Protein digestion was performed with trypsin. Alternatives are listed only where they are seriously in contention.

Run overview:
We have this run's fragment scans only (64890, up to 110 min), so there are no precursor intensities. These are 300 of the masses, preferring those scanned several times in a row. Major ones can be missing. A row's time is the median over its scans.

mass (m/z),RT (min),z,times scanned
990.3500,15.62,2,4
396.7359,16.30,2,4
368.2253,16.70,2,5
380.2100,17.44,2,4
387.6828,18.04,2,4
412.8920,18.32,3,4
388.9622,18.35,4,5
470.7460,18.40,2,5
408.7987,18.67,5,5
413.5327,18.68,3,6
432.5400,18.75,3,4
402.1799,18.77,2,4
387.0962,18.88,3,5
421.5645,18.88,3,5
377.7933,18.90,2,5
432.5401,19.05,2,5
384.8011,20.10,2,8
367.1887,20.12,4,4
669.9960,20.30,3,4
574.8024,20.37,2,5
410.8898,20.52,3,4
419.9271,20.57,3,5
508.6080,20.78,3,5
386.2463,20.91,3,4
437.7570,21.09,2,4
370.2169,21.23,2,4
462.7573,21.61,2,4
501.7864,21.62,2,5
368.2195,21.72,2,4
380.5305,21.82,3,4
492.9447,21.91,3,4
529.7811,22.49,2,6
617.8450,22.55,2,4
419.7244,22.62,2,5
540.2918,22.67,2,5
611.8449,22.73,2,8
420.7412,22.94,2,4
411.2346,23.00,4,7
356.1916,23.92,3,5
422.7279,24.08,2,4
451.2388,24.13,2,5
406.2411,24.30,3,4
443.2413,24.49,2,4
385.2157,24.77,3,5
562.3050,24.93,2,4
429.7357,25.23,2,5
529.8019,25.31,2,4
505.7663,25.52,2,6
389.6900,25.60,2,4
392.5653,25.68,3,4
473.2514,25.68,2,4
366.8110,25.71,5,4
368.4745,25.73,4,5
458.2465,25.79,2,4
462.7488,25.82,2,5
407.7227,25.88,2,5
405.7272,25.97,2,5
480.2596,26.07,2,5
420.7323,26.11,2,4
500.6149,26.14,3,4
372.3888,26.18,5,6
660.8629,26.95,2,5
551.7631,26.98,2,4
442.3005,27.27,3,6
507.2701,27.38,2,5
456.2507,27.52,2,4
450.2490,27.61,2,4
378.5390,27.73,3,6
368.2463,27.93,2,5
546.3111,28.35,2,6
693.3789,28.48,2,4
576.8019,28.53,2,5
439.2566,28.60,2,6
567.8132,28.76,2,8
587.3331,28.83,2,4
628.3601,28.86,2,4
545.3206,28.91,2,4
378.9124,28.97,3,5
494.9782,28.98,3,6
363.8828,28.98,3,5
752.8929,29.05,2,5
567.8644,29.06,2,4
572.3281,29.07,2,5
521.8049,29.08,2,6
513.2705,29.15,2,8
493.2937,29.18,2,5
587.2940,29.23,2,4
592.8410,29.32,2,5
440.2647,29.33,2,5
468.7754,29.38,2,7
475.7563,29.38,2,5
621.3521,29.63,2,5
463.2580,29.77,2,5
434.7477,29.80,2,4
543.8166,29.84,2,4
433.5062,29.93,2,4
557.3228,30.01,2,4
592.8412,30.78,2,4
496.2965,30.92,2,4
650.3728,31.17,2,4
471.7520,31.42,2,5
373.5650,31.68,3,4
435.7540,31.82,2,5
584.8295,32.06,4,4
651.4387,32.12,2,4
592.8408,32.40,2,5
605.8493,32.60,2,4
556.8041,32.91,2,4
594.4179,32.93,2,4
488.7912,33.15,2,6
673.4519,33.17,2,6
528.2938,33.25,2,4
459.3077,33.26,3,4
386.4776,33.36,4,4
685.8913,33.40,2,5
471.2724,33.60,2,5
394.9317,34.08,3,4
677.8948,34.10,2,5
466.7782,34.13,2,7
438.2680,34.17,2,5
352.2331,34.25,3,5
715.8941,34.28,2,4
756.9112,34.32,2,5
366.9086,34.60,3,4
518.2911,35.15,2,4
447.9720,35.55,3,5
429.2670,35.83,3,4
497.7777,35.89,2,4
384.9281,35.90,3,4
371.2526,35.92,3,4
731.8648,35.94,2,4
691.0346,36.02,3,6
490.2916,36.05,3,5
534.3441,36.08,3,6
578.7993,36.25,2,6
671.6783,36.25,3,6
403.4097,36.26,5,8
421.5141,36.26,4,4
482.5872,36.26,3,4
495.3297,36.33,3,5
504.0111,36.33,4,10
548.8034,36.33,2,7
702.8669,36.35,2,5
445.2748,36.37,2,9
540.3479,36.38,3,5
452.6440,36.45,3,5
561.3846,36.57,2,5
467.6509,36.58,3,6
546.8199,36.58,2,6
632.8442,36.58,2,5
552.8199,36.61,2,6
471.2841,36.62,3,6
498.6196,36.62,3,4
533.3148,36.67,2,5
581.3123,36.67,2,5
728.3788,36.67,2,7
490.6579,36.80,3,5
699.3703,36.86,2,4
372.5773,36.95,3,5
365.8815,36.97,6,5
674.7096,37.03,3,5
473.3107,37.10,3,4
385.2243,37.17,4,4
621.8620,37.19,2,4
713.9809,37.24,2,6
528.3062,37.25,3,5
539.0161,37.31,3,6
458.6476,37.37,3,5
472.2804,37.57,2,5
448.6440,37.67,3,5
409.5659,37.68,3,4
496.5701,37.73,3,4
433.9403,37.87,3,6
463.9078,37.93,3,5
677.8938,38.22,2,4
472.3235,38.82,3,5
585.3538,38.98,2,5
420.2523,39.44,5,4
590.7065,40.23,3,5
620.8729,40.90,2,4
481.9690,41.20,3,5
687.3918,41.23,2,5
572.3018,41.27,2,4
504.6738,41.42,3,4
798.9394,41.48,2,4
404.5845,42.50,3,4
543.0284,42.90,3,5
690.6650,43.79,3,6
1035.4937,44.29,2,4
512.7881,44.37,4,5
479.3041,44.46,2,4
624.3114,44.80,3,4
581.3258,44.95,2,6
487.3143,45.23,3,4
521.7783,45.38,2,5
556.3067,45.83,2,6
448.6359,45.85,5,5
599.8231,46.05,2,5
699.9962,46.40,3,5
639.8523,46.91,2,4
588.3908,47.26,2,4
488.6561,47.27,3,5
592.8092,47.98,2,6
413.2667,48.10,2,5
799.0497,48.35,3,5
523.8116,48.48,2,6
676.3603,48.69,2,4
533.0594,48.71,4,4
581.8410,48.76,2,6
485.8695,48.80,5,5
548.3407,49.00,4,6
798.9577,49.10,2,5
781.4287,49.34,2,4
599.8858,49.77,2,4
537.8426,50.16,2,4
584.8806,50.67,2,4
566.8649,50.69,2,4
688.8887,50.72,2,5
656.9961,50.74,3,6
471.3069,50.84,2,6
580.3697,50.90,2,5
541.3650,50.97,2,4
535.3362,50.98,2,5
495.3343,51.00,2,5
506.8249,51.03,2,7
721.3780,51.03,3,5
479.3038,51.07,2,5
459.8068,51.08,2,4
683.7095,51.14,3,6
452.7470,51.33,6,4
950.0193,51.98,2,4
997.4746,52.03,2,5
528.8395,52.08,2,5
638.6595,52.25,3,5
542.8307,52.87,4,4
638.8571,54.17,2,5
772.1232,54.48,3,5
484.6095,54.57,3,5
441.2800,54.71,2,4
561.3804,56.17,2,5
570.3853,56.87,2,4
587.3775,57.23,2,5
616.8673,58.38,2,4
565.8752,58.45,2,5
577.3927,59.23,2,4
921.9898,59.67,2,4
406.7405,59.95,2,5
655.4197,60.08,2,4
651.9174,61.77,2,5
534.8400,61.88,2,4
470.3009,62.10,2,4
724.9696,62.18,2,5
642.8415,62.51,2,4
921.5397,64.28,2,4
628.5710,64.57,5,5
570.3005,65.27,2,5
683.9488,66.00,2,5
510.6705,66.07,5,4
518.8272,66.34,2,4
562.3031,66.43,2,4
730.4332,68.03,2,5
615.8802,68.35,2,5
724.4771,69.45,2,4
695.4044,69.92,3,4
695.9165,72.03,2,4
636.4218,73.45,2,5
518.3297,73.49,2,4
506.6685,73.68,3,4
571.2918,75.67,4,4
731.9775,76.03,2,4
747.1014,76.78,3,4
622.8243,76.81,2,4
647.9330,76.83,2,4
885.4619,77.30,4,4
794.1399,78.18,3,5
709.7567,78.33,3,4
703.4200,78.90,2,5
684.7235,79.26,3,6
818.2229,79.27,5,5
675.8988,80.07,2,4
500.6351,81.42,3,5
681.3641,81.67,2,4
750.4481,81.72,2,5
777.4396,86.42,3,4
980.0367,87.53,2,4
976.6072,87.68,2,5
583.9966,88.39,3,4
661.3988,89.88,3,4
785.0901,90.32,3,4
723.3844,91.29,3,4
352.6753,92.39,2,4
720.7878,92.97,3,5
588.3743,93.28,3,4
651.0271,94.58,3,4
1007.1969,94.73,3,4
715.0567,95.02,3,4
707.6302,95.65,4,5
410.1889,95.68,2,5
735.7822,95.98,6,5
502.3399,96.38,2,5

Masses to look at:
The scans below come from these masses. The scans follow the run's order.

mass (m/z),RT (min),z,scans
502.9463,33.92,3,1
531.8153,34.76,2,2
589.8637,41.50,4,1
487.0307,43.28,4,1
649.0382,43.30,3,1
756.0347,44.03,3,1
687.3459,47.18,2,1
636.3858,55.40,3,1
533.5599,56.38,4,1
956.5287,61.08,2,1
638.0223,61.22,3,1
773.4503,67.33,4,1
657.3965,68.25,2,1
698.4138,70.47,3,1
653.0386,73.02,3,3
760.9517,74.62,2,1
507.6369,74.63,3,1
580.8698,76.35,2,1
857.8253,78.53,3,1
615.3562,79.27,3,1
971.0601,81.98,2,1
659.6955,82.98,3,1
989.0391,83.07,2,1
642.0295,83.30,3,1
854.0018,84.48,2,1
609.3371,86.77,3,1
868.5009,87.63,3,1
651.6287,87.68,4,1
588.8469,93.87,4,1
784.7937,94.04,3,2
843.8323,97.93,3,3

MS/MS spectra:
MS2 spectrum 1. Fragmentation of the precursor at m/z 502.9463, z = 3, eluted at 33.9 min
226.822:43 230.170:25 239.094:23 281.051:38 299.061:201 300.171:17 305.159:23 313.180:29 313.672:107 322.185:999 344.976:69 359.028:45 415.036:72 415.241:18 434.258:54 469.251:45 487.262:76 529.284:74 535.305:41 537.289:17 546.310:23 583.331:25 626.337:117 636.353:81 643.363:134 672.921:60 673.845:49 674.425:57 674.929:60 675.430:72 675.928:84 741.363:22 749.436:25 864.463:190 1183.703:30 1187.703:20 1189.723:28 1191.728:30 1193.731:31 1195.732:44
Leading candidate: [TMTpro]-ETTLDPNTRR, 99%
Marked peaks: 546.31: y4, 643.36: y5, 322.19: y5(2+), 537.29: y9(2+), 434.26: b1, 535.31: b2, 636.35: b3, 749.44: b4, 864.46: b5, 415.24: y3-NH3, 529.28: y4-NH3, 626.34: y5-NH3, 313.18: y5-H2O(2+), 313.67: y5-NH3(2+), 741.36: y6-NH3, 469.25: int. PNTR

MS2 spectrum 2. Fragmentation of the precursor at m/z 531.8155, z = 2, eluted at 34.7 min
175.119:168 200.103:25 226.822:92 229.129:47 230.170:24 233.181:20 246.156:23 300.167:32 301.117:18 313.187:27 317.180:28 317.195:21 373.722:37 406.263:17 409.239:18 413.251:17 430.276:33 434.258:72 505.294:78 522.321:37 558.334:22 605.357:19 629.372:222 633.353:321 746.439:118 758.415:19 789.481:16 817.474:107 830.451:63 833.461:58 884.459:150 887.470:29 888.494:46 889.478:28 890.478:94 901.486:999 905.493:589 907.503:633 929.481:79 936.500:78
Leading candidate: [TMTpro]-EAQLAAR, 99%
Marked peaks: 175.12: y1, 246.16: y2, 317.20: y3, 430.28: y4, 558.33: y5, 629.37: y6, 434.26: b1, 505.29: b2, 633.35: b3, 746.44: b4, 817.47: b5, 229.13: y2-NH3, 300.17: y3-NH3, 413.25: y4-NH3, 406.26: a1, 605.36: a3, 789.48: a5, 313.19: int. AQL

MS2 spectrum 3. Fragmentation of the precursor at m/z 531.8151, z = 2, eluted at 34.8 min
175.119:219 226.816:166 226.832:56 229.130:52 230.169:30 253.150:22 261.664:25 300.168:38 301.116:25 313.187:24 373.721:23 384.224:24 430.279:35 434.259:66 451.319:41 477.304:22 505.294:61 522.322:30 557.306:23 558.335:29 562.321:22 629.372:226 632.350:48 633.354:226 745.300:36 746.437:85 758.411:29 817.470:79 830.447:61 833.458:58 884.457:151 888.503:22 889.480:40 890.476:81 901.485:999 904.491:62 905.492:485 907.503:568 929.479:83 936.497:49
The same precursor as scan 2 and at about the same time. The peaks in common include scan 2's b2, b3, b4, b5, y1, y4, y5 and y6.
Leading candidate: [TMTpro]-EAQLAAR, 99%
Marked peaks: 175.12: y1, 430.28: y4, 558.34: y5, 629.37: y6, 434.26: b1, 505.29: b2, 633.35: b3, 746.44: b4, 817.47: b5, 888.50: b6, 229.13: y2-NH3, 300.17: y3-NH3, 477.30: a2, 313.19: int. AQL, 384.22: int. AQLA

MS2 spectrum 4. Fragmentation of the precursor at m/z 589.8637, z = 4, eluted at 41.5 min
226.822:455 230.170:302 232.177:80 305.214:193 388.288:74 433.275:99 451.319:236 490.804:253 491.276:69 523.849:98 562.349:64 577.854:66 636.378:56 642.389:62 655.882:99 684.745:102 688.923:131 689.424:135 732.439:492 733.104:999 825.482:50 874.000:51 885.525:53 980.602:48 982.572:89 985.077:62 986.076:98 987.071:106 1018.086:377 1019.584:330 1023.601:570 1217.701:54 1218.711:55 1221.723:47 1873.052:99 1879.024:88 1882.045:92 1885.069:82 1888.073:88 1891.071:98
Leading candidate: [TMTpro]-QK[TMTpro]DTTQYK[TMTpro]K[TMTpro], 90%
Marked peaks: 451.32: y1, 523.85: y3(2+), 688.92: y6(2+), 433.28: b1, 980.60: b3, 490.80: b3(2+), 655.88: b6(2+), 305.21: tag ion, 689.42: y6(2+) isotope

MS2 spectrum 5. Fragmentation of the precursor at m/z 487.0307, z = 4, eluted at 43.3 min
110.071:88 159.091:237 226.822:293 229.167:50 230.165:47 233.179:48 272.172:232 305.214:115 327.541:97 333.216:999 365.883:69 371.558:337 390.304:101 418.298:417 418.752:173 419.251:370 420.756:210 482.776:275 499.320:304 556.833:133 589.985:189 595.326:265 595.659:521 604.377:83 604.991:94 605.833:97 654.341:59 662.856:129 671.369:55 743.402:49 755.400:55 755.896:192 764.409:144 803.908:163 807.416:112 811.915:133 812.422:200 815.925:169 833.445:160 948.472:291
Leading candidate: [TMTpro]-LWNDDHK[TMTpro]RPR, 99%
Marked peaks: 272.17: y2, 499.32: y5(2+), 333.22: y5(3+), 556.83: y6(2+), 371.56: y6(3+), 671.37: y8(2+), 764.41: y9(2+), 418.30: b1, 604.38: b2, 833.45: b4, 948.47: b5, 605.83: y7-NH3(2+), 662.86: y8-NH3(2+), 755.40: y9-H2O(2+), 755.90: y9-NH3(2+), 390.30: a1, 482.78: parent-NH3(4+), 110.07: immonium H, 159.09: immonium W, 305.21: tag ion

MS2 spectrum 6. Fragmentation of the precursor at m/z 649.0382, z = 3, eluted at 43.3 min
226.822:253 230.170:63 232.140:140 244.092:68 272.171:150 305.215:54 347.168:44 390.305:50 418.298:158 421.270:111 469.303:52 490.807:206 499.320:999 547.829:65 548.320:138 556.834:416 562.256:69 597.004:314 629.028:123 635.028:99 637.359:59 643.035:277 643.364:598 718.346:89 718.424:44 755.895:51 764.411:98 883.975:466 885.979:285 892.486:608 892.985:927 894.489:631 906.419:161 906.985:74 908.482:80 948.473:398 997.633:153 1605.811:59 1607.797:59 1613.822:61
Same neutral mass as scan 5, at another charge and at about the same time. Shared peaks include scan 5's b1, b5, y2, y5(2+), y6(2+) and y9(2+).
Leading candidate: [TMTpro]-LWNDDHK[TMTpro]RPR, 99%
Marked peaks: 272.17: y2, 997.63: y5, 499.32: y5(2+), 556.83: y6(2+), 764.41: y9(2+), 418.30: b1, 718.42: b3, 948.47: b5, 490.81: y5-NH3(2+), 547.83: y6-H2O(2+), 548.32: y6-NH3(2+), 755.90: y9-NH3(2+), 390.31: a1, 643.04: parent-H2O(3+), 643.36: parent-NH3(3+), 305.22: tag ion

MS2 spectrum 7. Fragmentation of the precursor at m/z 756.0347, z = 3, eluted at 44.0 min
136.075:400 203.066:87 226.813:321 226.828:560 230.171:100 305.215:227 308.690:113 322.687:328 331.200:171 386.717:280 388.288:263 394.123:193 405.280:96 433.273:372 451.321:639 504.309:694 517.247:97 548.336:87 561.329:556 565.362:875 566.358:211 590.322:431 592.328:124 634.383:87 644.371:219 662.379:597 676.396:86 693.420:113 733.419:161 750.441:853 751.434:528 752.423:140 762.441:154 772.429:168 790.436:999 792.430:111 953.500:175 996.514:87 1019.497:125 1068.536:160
Leading candidate: [TMTpro]-GAAGTQYDDSN[Deamidated]MGQNK[TMTpro], 98%
Marked peaks: 451.32: y1, 565.36: y2, 693.42: y3, 750.44: y4, 996.51: y6, 433.27: b2, 504.31: b3, 561.33: b4, 662.38: b5, 790.44: b6, 953.50: b7, 1068.54: b8, 548.34: y2-NH3, 676.40: y3-NH3, 733.42: y4-NH3, 644.37: b5-H2O, 772.43: b6-H2O, 405.28: a2, 634.38: a5, 762.44: a6, 203.07: int. DS, 394.12: int. YDD, 136.08: immonium Y, 305.22: tag ion

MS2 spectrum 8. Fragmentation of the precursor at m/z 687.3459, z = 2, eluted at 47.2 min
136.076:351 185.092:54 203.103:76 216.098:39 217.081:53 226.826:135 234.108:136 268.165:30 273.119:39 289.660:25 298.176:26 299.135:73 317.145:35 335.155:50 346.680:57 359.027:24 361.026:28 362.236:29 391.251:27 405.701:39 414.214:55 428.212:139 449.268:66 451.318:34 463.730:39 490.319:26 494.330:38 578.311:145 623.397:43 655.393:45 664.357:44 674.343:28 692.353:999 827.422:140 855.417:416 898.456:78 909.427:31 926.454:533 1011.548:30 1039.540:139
Leading candidate: unassigned

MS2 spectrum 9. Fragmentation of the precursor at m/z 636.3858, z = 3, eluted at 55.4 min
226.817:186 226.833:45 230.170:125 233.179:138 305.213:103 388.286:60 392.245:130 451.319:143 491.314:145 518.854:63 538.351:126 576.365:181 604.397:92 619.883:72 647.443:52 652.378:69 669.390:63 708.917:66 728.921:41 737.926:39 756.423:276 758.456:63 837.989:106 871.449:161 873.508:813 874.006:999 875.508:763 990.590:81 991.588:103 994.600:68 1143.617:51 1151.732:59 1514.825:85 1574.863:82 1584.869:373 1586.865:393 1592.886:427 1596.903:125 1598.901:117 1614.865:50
Leading candidate: [TMTpro]-SVIK[TMTpro]DSMSK[TMTpro], 99%
Marked peaks: 451.32: y1, 538.35: y2, 669.39: y3, 756.42: y4, 871.45: y5, 652.38: y6(2+), 708.92: y7(2+), 758.46: y8(2+), 392.25: b1, 491.31: b2, 604.40: b3, 518.85: b4(2+), 1151.73: b5, 576.37: b5(2+), 619.88: b6(2+), 728.92: b8(2+), 305.21: tag ion

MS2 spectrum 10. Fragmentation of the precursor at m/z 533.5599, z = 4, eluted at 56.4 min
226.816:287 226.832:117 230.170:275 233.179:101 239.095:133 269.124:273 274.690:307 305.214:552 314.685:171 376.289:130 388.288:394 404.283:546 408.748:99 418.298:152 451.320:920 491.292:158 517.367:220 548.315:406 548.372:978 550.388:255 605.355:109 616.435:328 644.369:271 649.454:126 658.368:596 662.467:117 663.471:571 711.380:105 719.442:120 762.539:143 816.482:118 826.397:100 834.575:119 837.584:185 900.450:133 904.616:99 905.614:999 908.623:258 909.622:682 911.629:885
Leading candidate: [TMTpro]-WGYDGK[TMTpro]PGNPK[TMTpro], 99%
Marked peaks: 451.32: y1, 548.37: y2, 274.69: y2(2+), 719.44: y4, 816.48: y5, 408.75: y5(2+), 491.29: b1, 548.32: b2, 711.38: b3, 826.40: b4, 658.37: b6(2+), 269.12: int. PGN, 605.36: int. DGK[TMTpro], 305.21: tag ion

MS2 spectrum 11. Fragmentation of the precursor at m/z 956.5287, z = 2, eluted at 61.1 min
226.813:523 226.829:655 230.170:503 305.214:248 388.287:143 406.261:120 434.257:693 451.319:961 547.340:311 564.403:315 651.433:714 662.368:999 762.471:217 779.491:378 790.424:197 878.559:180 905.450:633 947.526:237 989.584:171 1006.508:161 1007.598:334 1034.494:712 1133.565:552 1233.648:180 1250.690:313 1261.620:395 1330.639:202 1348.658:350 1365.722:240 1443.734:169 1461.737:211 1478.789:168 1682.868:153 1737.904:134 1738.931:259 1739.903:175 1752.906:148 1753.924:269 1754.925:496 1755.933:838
Leading candidate: [TMTpro]-ELDQDEVQSLK[TMTpro], 99%
Marked peaks: 451.32: y1, 564.40: y2, 651.43: y3, 779.49: y4, 878.56: y5, 1007.60: y6, 1250.69: y8, 1365.72: y9, 1478.79: y10, 434.26: b1, 547.34: b2, 662.37: b3, 790.42: b4, 905.45: b5, 1034.49: b6, 1133.57: b7, 1261.62: b8, 1348.66: b9, 1461.74: b10, 762.47: y4-NH3, 989.58: y6-H2O, 1330.64: b9-H2O, 1443.73: b10-H2O, 406.26: a1, 947.53: parent-H2O(2+), 305.21: tag ion

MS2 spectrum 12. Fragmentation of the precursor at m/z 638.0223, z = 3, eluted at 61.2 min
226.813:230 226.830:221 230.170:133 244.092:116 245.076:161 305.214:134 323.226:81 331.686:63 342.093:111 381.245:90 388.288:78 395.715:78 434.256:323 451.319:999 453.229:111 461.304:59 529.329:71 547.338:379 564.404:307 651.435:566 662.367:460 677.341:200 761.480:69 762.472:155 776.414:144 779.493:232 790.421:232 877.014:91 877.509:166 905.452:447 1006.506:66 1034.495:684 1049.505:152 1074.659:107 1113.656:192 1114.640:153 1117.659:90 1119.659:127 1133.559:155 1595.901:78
Same neutral mass as scan 11, at another charge and at about the same time. Shared peaks include that scan's b4, b5, b6, b7, y1, y2, y3 and y4.
Leading candidate: [TMTpro]-ELDQDEVQSLK[TMTpro], 99%
Marked peaks: 451.32: y1, 564.40: y2, 651.44: y3, 779.49: y4, 434.26: b1, 547.34: b2, 662.37: b3, 790.42: b4, 905.45: b5, 1034.50: b6, 1133.56: b7, 761.48: y4-H2O, 762.47: y4-NH3, 381.25: y4-H2O(2+), 529.33: b2-H2O, 1006.51: a6, 244.09: int. DQ, 245.08: int. DE, 305.21: tag ion

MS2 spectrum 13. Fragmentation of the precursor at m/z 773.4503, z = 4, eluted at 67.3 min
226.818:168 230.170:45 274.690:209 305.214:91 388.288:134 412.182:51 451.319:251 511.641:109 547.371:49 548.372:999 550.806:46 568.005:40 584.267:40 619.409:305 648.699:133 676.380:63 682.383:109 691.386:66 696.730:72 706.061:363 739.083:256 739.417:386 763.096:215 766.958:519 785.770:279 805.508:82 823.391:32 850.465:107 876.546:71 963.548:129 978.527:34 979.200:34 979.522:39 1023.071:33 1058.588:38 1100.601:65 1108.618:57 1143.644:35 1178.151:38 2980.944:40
Leading candidate: [TMTpro]-MTLEALHK[TMTpro]PAQDTAVASVAPK[TMTpro], 99%
Marked peaks: 451.32: y1, 548.37: y2, 274.69: y2(2+), 619.41: y3, 805.51: y5, 876.55: y6, 850.47: b5, 963.55: b6, 1100.60: b7, 550.81: b7(2+), 766.96: b8(2+), 511.64: b8(3+), 648.70: b12(3+), 1023.07: b13(2+), 682.38: b13(3+), 1058.59: b14(2+), 706.06: b14(3+), 739.08: b15(3+), 1143.64: b16(2+), 1178.15: b17-H2O(2+), 412.18: int. PAQD, 584.27: int. PAQDTA, 305.21: tag ion, 739.42: b15(3+) isotope

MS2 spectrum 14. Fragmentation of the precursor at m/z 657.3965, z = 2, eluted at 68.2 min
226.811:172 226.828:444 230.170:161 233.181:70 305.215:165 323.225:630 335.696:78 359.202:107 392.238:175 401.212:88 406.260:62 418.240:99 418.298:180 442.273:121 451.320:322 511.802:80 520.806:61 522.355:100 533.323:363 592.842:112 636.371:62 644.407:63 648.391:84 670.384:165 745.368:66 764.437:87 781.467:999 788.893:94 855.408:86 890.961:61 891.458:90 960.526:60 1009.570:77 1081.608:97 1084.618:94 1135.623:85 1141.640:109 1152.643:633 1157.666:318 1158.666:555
Leading candidate: [TMTpro]-LDHLLSGVR, 90%
Marked peaks: 418.24: y4, 644.41: y6, 781.47: y7, 418.30: b1, 533.32: b2, 670.38: b3, 392.24: b4(2+), 520.81: b7(2+), 401.21: y4-NH3, 764.44: y7-NH3, 511.80: b7-H2O(2+), 648.39: parent-H2O(2+), 305.22: tag ion

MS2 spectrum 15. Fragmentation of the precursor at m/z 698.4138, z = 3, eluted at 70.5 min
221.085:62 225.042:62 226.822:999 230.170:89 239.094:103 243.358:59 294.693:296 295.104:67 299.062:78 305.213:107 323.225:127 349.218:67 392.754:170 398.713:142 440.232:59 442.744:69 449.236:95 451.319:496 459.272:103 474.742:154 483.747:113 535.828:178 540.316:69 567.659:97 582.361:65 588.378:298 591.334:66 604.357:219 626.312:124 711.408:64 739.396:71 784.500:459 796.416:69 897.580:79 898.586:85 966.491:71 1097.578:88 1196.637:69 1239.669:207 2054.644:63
Leading candidate: [TMTpro]-SSM[Oxidation]LGTSLVLPVHK[TMTpro], 99%
Marked peaks: 451.32: y1, 588.38: y2, 294.69: y2(2+), 784.50: y4, 392.75: y4(2+), 897.58: y5, 626.31: b3, 739.40: b4, 796.42: b5, 1097.58: b8, 1196.64: b9, 966.49: b7-H2O, 305.21: tag ion, 898.59: y5 isotope

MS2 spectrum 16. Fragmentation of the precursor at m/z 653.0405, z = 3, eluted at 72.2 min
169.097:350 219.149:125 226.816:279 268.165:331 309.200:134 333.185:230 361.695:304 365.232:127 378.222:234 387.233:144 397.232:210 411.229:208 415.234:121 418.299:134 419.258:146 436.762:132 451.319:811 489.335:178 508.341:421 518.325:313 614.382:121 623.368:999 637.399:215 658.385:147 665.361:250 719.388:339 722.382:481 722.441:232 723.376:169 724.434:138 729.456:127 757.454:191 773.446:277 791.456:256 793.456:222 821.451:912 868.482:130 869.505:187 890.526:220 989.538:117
Leading candidate: [TMTpro]-NVM[Oxidation]GVPAVFVN[Deamidated]GK[TMTpro], 99%
Marked peaks: 451.32: y1, 508.34: y2, 623.37: y3, 722.44: y4, 869.51: y5, 419.26: b1, 518.33: b2, 665.36: b3, 722.38: b4, 821.45: b5, 989.54: b7, 658.39: b4-CH4SO, 757.45: b5-CH4SO, 793.46: a5, 169.10: int. PA, 268.17: int. VPA, 415.23: int. PAVF

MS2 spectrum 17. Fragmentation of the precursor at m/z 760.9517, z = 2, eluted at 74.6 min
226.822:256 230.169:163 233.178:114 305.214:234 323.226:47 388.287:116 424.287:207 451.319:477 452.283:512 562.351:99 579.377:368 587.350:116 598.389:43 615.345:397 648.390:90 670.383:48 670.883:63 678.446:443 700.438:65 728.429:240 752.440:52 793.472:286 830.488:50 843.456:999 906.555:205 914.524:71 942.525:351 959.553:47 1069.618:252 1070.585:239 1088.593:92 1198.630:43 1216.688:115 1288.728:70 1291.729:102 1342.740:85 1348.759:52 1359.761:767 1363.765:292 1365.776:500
Leading candidate: [TMTpro]-FYLDVQK[TMTpro], 99%
Marked peaks: 451.32: y1, 579.38: y2, 678.45: y3, 793.47: y4, 906.56: y5, 1069.62: y6, 452.28: b1, 615.35: b2, 728.43: b3, 843.46: b4, 942.53: b5, 1070.59: b6, 562.35: y2-NH3, 424.29: a1, 587.35: a2, 700.44: a3, 914.52: a5, 752.44: parent-NH3(2+), 305.21: tag ion

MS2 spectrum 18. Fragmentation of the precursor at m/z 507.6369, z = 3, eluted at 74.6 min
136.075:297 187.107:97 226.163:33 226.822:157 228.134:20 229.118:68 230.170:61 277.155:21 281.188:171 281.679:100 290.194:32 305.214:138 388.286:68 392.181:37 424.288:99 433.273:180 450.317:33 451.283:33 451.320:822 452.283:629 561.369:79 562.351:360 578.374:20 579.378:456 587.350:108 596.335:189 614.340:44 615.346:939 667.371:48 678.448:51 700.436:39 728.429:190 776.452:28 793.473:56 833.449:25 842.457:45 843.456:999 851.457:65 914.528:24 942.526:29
Same neutral mass as scan 17, in a different charge state and at about the same time. Shared peaks include that scan's b2, b3, b4, b5, y1, y2, y3 and y4.
Leading candidate: [TMTpro]-FYLDVQK[TMTpro], 99%
Marked peaks: 451.32: y1, 226.16: y1(2+), 579.38: y2, 290.19: y2(2+), 678.45: y3, 793.47: y4, 452.28: b1, 615.35: b2, 728.43: b3, 843.46: b4, 942.53: b5, 561.37: y2-H2O, 562.35: y2-NH3, 281.68: y2-NH3(2+), 776.45: y4-NH3, 424.29: a1, 587.35: a2, 700.44: a3, 914.53: a5, 228.13: int. VQ, 229.12: int. LD, 277.16: int. YL, 392.18: int. YLD, 136.08: immonium Y, 305.21: tag ion

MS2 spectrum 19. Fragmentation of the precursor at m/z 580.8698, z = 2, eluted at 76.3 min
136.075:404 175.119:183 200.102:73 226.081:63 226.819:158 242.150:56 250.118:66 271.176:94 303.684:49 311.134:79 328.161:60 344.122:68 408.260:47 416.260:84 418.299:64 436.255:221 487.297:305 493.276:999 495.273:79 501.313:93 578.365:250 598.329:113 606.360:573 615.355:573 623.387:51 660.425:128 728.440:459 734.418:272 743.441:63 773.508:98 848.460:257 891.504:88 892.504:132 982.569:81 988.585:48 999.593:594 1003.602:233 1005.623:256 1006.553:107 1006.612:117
Leading candidate: [TMTpro]-LIELVGGR, 90%
Marked peaks: 175.12: y1, 501.31: y5, 743.44: y7, 418.30: b1, 660.43: b3, 773.51: b4
Likely interfering peptide: [TMTpro]-MGLQNYLQAQIR [z=3] - 416.26: y3, 487.30: y4, 493.28: b2, 606.36: b3, 615.36: y5, 728.44: y6, 734.42: b4, 848.46: b5, 891.50: y7

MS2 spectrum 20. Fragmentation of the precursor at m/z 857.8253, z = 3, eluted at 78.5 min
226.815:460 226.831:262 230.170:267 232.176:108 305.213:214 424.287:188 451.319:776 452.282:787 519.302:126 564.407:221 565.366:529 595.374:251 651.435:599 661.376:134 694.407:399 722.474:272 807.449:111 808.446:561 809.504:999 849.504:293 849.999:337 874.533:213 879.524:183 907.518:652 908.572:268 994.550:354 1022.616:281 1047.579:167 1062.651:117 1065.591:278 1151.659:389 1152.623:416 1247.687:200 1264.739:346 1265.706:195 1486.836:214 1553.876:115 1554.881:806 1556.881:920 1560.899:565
Leading candidate: [TMTpro]-TINLQYANVTSPITGVSGK[TMTpro], 60%
Marked peaks: 451.32: y1, 595.37: y3, 1062.65: y8, 874.53: b5, 305.21: tag ion

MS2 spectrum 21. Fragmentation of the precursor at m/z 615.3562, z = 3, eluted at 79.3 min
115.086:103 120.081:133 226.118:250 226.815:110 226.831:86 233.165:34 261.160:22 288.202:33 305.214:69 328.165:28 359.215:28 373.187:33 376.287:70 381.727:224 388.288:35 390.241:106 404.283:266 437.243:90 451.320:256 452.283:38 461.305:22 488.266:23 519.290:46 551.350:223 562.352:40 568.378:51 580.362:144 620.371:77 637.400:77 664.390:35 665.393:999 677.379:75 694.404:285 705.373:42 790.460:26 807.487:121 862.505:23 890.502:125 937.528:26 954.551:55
Leading candidate: [TMTpro]-VFNPQFLNEK[TMTpro], 99%
Marked peaks: 451.32: y1, 580.36: y2, 694.40: y3, 807.49: y4, 954.55: y5, 404.28: b1, 551.35: b2, 665.39: b3, 890.50: b5, 562.35: y2-H2O, 677.38: y3-NH3, 790.46: y4-NH3, 937.53: y5-NH3, 376.29: a1, 637.40: a3, 862.51: a5, 226.12: int. PQ, 233.17: int. FL-CO, 261.16: int. FL, 373.19: int. PQF, 120.08: immonium F, 305.21: tag ion

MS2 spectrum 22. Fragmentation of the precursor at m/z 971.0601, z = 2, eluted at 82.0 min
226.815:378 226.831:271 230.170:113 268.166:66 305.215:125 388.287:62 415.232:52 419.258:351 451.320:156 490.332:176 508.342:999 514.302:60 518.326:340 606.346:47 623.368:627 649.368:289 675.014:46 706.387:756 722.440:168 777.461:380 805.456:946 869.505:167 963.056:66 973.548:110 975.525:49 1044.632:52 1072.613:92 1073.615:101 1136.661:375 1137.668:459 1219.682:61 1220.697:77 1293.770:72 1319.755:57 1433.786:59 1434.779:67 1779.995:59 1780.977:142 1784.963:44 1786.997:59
Compared with scan 16, this peptide measures about 15.99 Da lighter. The peaks in common include that scan's b1, b2, y1, y2, y3, y4 and y5. Moved by the same mass: scan 16's b3 to 649.37, b4 to 706.39, b5 to 805.46, b7 to 973.55.
Leading candidate: [TMTpro]-NVMGVPAVFVN[Deamidated]GK[TMTpro], 99%
Marked peaks: 451.32: y1, 508.34: y2, 623.37: y3, 722.44: y4, 869.51: y5, 1136.66: y8, 419.26: b1, 518.33: b2, 649.37: b3, 706.39: b4, 805.46: b5, 973.55: b7, 1072.61: b8, 1219.68: b9, 1433.79: b11, 606.35: y3-NH3, 490.33: a2, 777.46: a5, 268.17: int. VPA, 415.23: int. PAVF, 514.30: int. PAVFV, 305.22: tag ion, 1073.62: b8 isotope, 1137.67: y8 isotope, 1434.78: b11 isotope

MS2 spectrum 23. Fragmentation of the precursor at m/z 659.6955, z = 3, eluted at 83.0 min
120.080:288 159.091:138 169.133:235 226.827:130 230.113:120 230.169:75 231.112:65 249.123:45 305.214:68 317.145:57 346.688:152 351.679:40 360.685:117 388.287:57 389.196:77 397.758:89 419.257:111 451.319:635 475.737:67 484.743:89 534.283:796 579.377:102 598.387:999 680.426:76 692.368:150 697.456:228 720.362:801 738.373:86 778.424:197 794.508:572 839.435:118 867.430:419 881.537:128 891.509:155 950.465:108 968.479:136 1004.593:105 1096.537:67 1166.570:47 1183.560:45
Leading candidate: [TMTpro]-NDWFTQSPVFK[TMTpro], 99%
Marked peaks: 451.32: y1, 598.39: y2, 697.46: y3, 794.51: y4, 397.76: y4(2+), 881.54: y5, 419.26: b1, 534.28: b2, 720.36: b3, 867.43: b4, 968.48: b5, 1096.54: b6, 1183.56: b7, 680.43: y3-NH3, 950.47: b5-H2O, 692.37: a3, 839.44: a4, 230.11: int. TQ, 231.11: int. FT-H2O, 249.12: int. FT, 317.15: int. TQS, 120.08: immonium F, 159.09: immonium W, 305.21: tag ion

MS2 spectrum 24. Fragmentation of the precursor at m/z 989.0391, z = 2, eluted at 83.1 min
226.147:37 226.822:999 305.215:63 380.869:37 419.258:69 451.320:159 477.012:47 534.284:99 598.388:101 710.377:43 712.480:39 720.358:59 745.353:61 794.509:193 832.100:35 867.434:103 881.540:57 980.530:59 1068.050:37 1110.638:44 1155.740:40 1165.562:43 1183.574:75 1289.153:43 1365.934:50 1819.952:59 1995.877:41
Same neutral mass as scan 23, in a different charge state and at about the same time. Recurring here: scan 23's b2, b3, b4, b7, y1, y2, y4 and y5.
Leading candidate: [TMTpro]-NDWFTQSPVFK[TMTpro], 99%
Marked peaks: 451.32: y1, 598.39: y2, 794.51: y4, 881.54: y5, 1110.64: y7, 419.26: b1, 534.28: b2, 720.36: b3, 867.43: b4, 1183.57: b7, 1165.56: b7-H2O, 980.53: parent-NH3(2+), 305.22: tag ion

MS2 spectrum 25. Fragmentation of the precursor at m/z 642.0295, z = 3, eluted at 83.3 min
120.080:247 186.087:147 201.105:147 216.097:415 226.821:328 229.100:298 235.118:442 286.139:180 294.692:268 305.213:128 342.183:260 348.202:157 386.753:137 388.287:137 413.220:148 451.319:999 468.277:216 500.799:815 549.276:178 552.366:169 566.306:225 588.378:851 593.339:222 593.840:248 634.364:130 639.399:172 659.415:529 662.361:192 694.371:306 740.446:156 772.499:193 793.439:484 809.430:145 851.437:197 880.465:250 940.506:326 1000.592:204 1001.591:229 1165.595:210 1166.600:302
Leading candidate: [TMTpro]-YPEVFIMTSTK[TMTpro], 99%
Marked peaks: 451.32: y1, 552.37: y2, 639.40: y3, 740.45: y4, 468.28: b1, 694.37: b3, 793.44: b4, 940.51: b5, 120.08: immonium F, 305.21: tag ion

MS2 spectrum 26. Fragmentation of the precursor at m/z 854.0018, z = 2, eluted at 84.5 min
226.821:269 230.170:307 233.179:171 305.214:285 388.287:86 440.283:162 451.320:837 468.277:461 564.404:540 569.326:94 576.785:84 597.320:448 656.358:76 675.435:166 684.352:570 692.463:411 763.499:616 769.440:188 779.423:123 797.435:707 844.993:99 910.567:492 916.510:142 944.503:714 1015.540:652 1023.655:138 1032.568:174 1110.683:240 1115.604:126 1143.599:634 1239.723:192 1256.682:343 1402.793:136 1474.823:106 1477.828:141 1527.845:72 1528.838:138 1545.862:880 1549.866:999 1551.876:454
Leading candidate: [TMTpro]-YESLFAQLK[TMTpro], 99%
Marked peaks: 451.32: y1, 564.40: y2, 692.46: y3, 763.50: y4, 910.57: y5, 1023.66: y6, 1110.68: y7, 1239.72: y8, 468.28: b1, 597.32: b2, 684.35: b3, 797.44: b4, 944.50: b5, 1015.54: b6, 1143.60: b7, 1256.68: b8, 675.44: y3-NH3, 779.42: b4-H2O, 440.28: a1, 569.33: a2, 656.36: a3, 769.44: a4, 916.51: a5, 1115.60: a7, 844.99: parent-H2O(2+), 305.21: tag ion

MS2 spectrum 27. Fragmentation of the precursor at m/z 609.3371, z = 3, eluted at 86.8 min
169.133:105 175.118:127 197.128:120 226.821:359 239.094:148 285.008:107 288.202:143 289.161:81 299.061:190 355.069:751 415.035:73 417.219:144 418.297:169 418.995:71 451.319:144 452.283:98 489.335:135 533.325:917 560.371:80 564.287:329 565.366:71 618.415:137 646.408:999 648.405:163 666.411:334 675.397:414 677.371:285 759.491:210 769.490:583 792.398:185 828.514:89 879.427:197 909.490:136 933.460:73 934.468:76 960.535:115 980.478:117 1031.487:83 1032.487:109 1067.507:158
Leading candidate: [TMTpro]-LDLLSTSDLFQNR, 99%
Marked peaks: 175.12: y1, 289.16: y2, 417.22: y3, 564.29: y4, 677.37: y5, 792.40: y6, 879.43: y7, 980.48: y8, 1067.51: y9, 418.30: b1, 533.33: b2, 646.41: b3, 759.49: b4, 828.51: b5-H2O, 618.42: a3

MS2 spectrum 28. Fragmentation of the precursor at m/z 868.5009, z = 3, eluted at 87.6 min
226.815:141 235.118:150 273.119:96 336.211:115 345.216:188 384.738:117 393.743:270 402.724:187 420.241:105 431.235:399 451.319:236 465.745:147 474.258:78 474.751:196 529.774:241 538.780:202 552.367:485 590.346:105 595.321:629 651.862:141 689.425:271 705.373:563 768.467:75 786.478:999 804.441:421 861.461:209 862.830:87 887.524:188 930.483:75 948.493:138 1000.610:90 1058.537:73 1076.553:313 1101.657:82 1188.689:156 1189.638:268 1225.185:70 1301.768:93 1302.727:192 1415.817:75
Leading candidate: [TMTpro]-DGLDVGSQLLLSTLTPHTK[TMTpro], 99%
Marked peaks: 451.32: y1, 552.37: y2, 689.43: y3, 345.22: y3(2+), 786.48: y4, 393.74: y4(2+), 887.52: y5, 1000.61: y6, 1101.66: y7, 1188.69: y8, 1301.77: y9, 420.24: b1, 590.35: b3, 705.37: b4, 804.44: b5, 861.46: b6, 948.49: b7, 1076.55: b8, 1189.64: b9, 1302.73: b10, 336.21: y3-H2O(2+), 768.47: y4-H2O, 384.74: y4-H2O(2+), 930.48: b7-H2O, 1058.54: b8-H2O, 862.83: parent-NH3(3+), 235.12: int. PH, 273.12: int. GSQ

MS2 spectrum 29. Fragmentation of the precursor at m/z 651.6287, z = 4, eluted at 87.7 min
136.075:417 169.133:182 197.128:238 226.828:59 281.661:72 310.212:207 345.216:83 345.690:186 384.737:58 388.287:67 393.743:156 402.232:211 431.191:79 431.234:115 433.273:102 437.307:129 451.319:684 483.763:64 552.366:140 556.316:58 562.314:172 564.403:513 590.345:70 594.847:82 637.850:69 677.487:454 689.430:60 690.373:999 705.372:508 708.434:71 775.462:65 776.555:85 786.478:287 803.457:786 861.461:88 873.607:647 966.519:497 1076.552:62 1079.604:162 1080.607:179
Same neutral mass as scan 28, at another charge and at about the same time. Recurring here: scan 28's b6, b8, y1, y2, y3, y3(2+), y4 and y4(2+).
Leading candidate: [TMTpro]-DGLDVGSQLLLSTLTPHTK[TMTpro], 99%
Marked peaks: 451.32: y1, 552.37: y2, 689.43: y3, 345.22: y3(2+), 786.48: y4, 393.74: y4(2+), 594.85: y8(2+), 590.35: b3, 705.37: b4, 861.46: b6, 1076.55: b8, 384.74: y4-H2O(2+)
Likely interfering peptide: [TMTpro]-GAEQIYIPVLIK[TMTpro] [z=3] - 433.27: b2, 562.31: b3, 564.40: y2, 677.49: y3, 690.37: b4, 776.56: y4, 803.46: b5, 873.61: y5, 966.52: b6, 1079.60: b7

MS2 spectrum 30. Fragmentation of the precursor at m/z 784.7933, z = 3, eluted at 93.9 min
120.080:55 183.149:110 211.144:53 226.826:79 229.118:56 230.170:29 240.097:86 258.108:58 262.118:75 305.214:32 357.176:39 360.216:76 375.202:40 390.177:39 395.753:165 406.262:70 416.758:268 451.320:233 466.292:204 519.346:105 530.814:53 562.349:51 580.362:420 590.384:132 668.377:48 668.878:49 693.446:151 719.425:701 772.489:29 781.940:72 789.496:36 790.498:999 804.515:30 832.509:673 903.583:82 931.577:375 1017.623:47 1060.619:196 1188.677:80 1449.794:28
Leading candidate: [TMTpro]-TIAELVEQFNLPIEK[TMTpro], 99%
Marked peaks: 451.32: y1, 580.36: y2, 693.45: y3, 790.50: y4, 395.75: y4(2+), 903.58: y5, 1017.62: y6, 406.26: b1, 519.35: b2, 590.38: b3, 719.43: b4, 832.51: b5, 931.58: b6, 1060.62: b7, 1188.68: b8, 1449.79: b10, 562.35: y2-H2O, 772.49: y4-H2O, 804.52: a5, 183.15: int. LP-CO, 211.14: int. LP, 229.12: int. VE, 240.10: int. EQ-H2O, 258.11: int. EQ, 262.12: int. FN, 357.18: int. VEQ, 375.20: int. FNL, 390.18: int. QFN, 120.08: immonium F, 305.21: tag ion

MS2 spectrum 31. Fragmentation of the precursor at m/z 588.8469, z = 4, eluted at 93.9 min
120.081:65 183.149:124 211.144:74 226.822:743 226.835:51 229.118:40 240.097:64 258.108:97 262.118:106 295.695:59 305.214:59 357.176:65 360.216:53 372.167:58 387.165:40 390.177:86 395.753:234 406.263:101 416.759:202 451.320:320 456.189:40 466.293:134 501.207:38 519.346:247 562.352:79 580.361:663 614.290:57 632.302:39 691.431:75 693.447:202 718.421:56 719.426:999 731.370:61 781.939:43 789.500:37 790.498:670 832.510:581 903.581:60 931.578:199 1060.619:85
Same neutral mass as scan 30, at another charge and at about the same time. Recurring here: scan 30's b6, b7, y1, y2, y3, y4, y4(2+) and y5.
Leading candidate: [TMTpro]-TIAELVEQFNLPIEK[TMTpro], 99%
Marked peaks: 451.32: y1, 580.36: y2, 693.45: y3, 790.50: y4, 395.75: y4(2+), 903.58: y5, 406.26: b1, 519.35: b2, 719.43: b4, 832.51: b5, 931.58: b6, 1060.62: b7, 562.35: y2-H2O, 691.43: a4, 183.15: int. LP-CO, 211.14: int. LP, 229.12: int. VE, 240.10: int. EQ-H2O, 258.11: int. EQ, 262.12: int. FN, 357.18: int. VEQ, 390.18: int. QFN, 120.08: immonium F, 305.21: tag ion

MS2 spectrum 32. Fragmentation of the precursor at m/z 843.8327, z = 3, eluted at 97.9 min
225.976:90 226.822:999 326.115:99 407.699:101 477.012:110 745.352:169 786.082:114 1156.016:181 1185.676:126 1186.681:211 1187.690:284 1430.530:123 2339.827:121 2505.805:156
Leading candidate: no confident match

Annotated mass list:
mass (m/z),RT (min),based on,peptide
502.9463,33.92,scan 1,[TMTpro]-ETTLDPNTRR
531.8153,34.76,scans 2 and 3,[TMTpro]-EAQLAAR
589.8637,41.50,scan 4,[TMTpro]-QK[TMTpro]DTTQYK[TMTpro]K[TMTpro]
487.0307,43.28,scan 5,[TMTpro]-LWNDDHK[TMTpro]RPR
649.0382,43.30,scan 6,[TMTpro]-LWNDDHK[TMTpro]RPR
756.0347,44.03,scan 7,[TMTpro]-GAAGTQYDDSN[Deamidated]MGQNK[TMTpro]
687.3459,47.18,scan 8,unknown
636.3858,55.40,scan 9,[TMTpro]-SVIK[TMTpro]DSMSK[TMTpro]
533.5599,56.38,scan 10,[TMTpro]-WGYDGK[TMTpro]PGNPK[TMTpro]
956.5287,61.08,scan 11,[TMTpro]-ELDQDEVQSLK[TMTpro]
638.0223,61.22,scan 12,[TMTpro]-ELDQDEVQSLK[TMTpro]
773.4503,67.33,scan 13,[TMTpro]-MTLEALHK[TMTpro]PAQDTAVASVAPK[TMTpro]
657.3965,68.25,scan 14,[TMTpro]-LDHLLSGVR
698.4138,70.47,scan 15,[TMTpro]-SSM[Oxidation]LGTSLVLPVHK[TMTpro]
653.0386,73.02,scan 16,[TMTpro]-NVM[Oxidation]GVPAVFVN[Deamidated]GK[TMTpro]
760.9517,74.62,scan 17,[TMTpro]-FYLDVQK[TMTpro]
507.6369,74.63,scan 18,[TMTpro]-FYLDVQK[TMTpro]
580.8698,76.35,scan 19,[TMTpro]-LIELVGGR
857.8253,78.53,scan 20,[TMTpro]-TINLQYANVTSPITGVSGK[TMTpro] (uncertain)
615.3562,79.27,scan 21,[TMTpro]-VFNPQFLNEK[TMTpro]
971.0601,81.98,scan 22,[TMTpro]-NVMGVPAVFVN[Deamidated]GK[TMTpro]
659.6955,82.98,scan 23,[TMTpro]-NDWFTQSPVFK[TMTpro]
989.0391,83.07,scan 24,[TMTpro]-NDWFTQSPVFK[TMTpro]
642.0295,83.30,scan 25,[TMTpro]-YPEVFIMTSTK[TMTpro]
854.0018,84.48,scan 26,[TMTpro]-YESLFAQLK[TMTpro]
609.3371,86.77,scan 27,[TMTpro]-LDLLSTSDLFQNR
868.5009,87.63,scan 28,[TMTpro]-DGLDVGSQLLLSTLTPHTK[TMTpro]
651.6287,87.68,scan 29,[TMTpro]-DGLDVGSQLLLSTLTPHTK[TMTpro]
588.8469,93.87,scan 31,[TMTpro]-TIAELVEQFNLPIEK[TMTpro]
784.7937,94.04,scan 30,[TMTpro]-TIAELVEQFNLPIEK[TMTpro]
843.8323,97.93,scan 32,unknown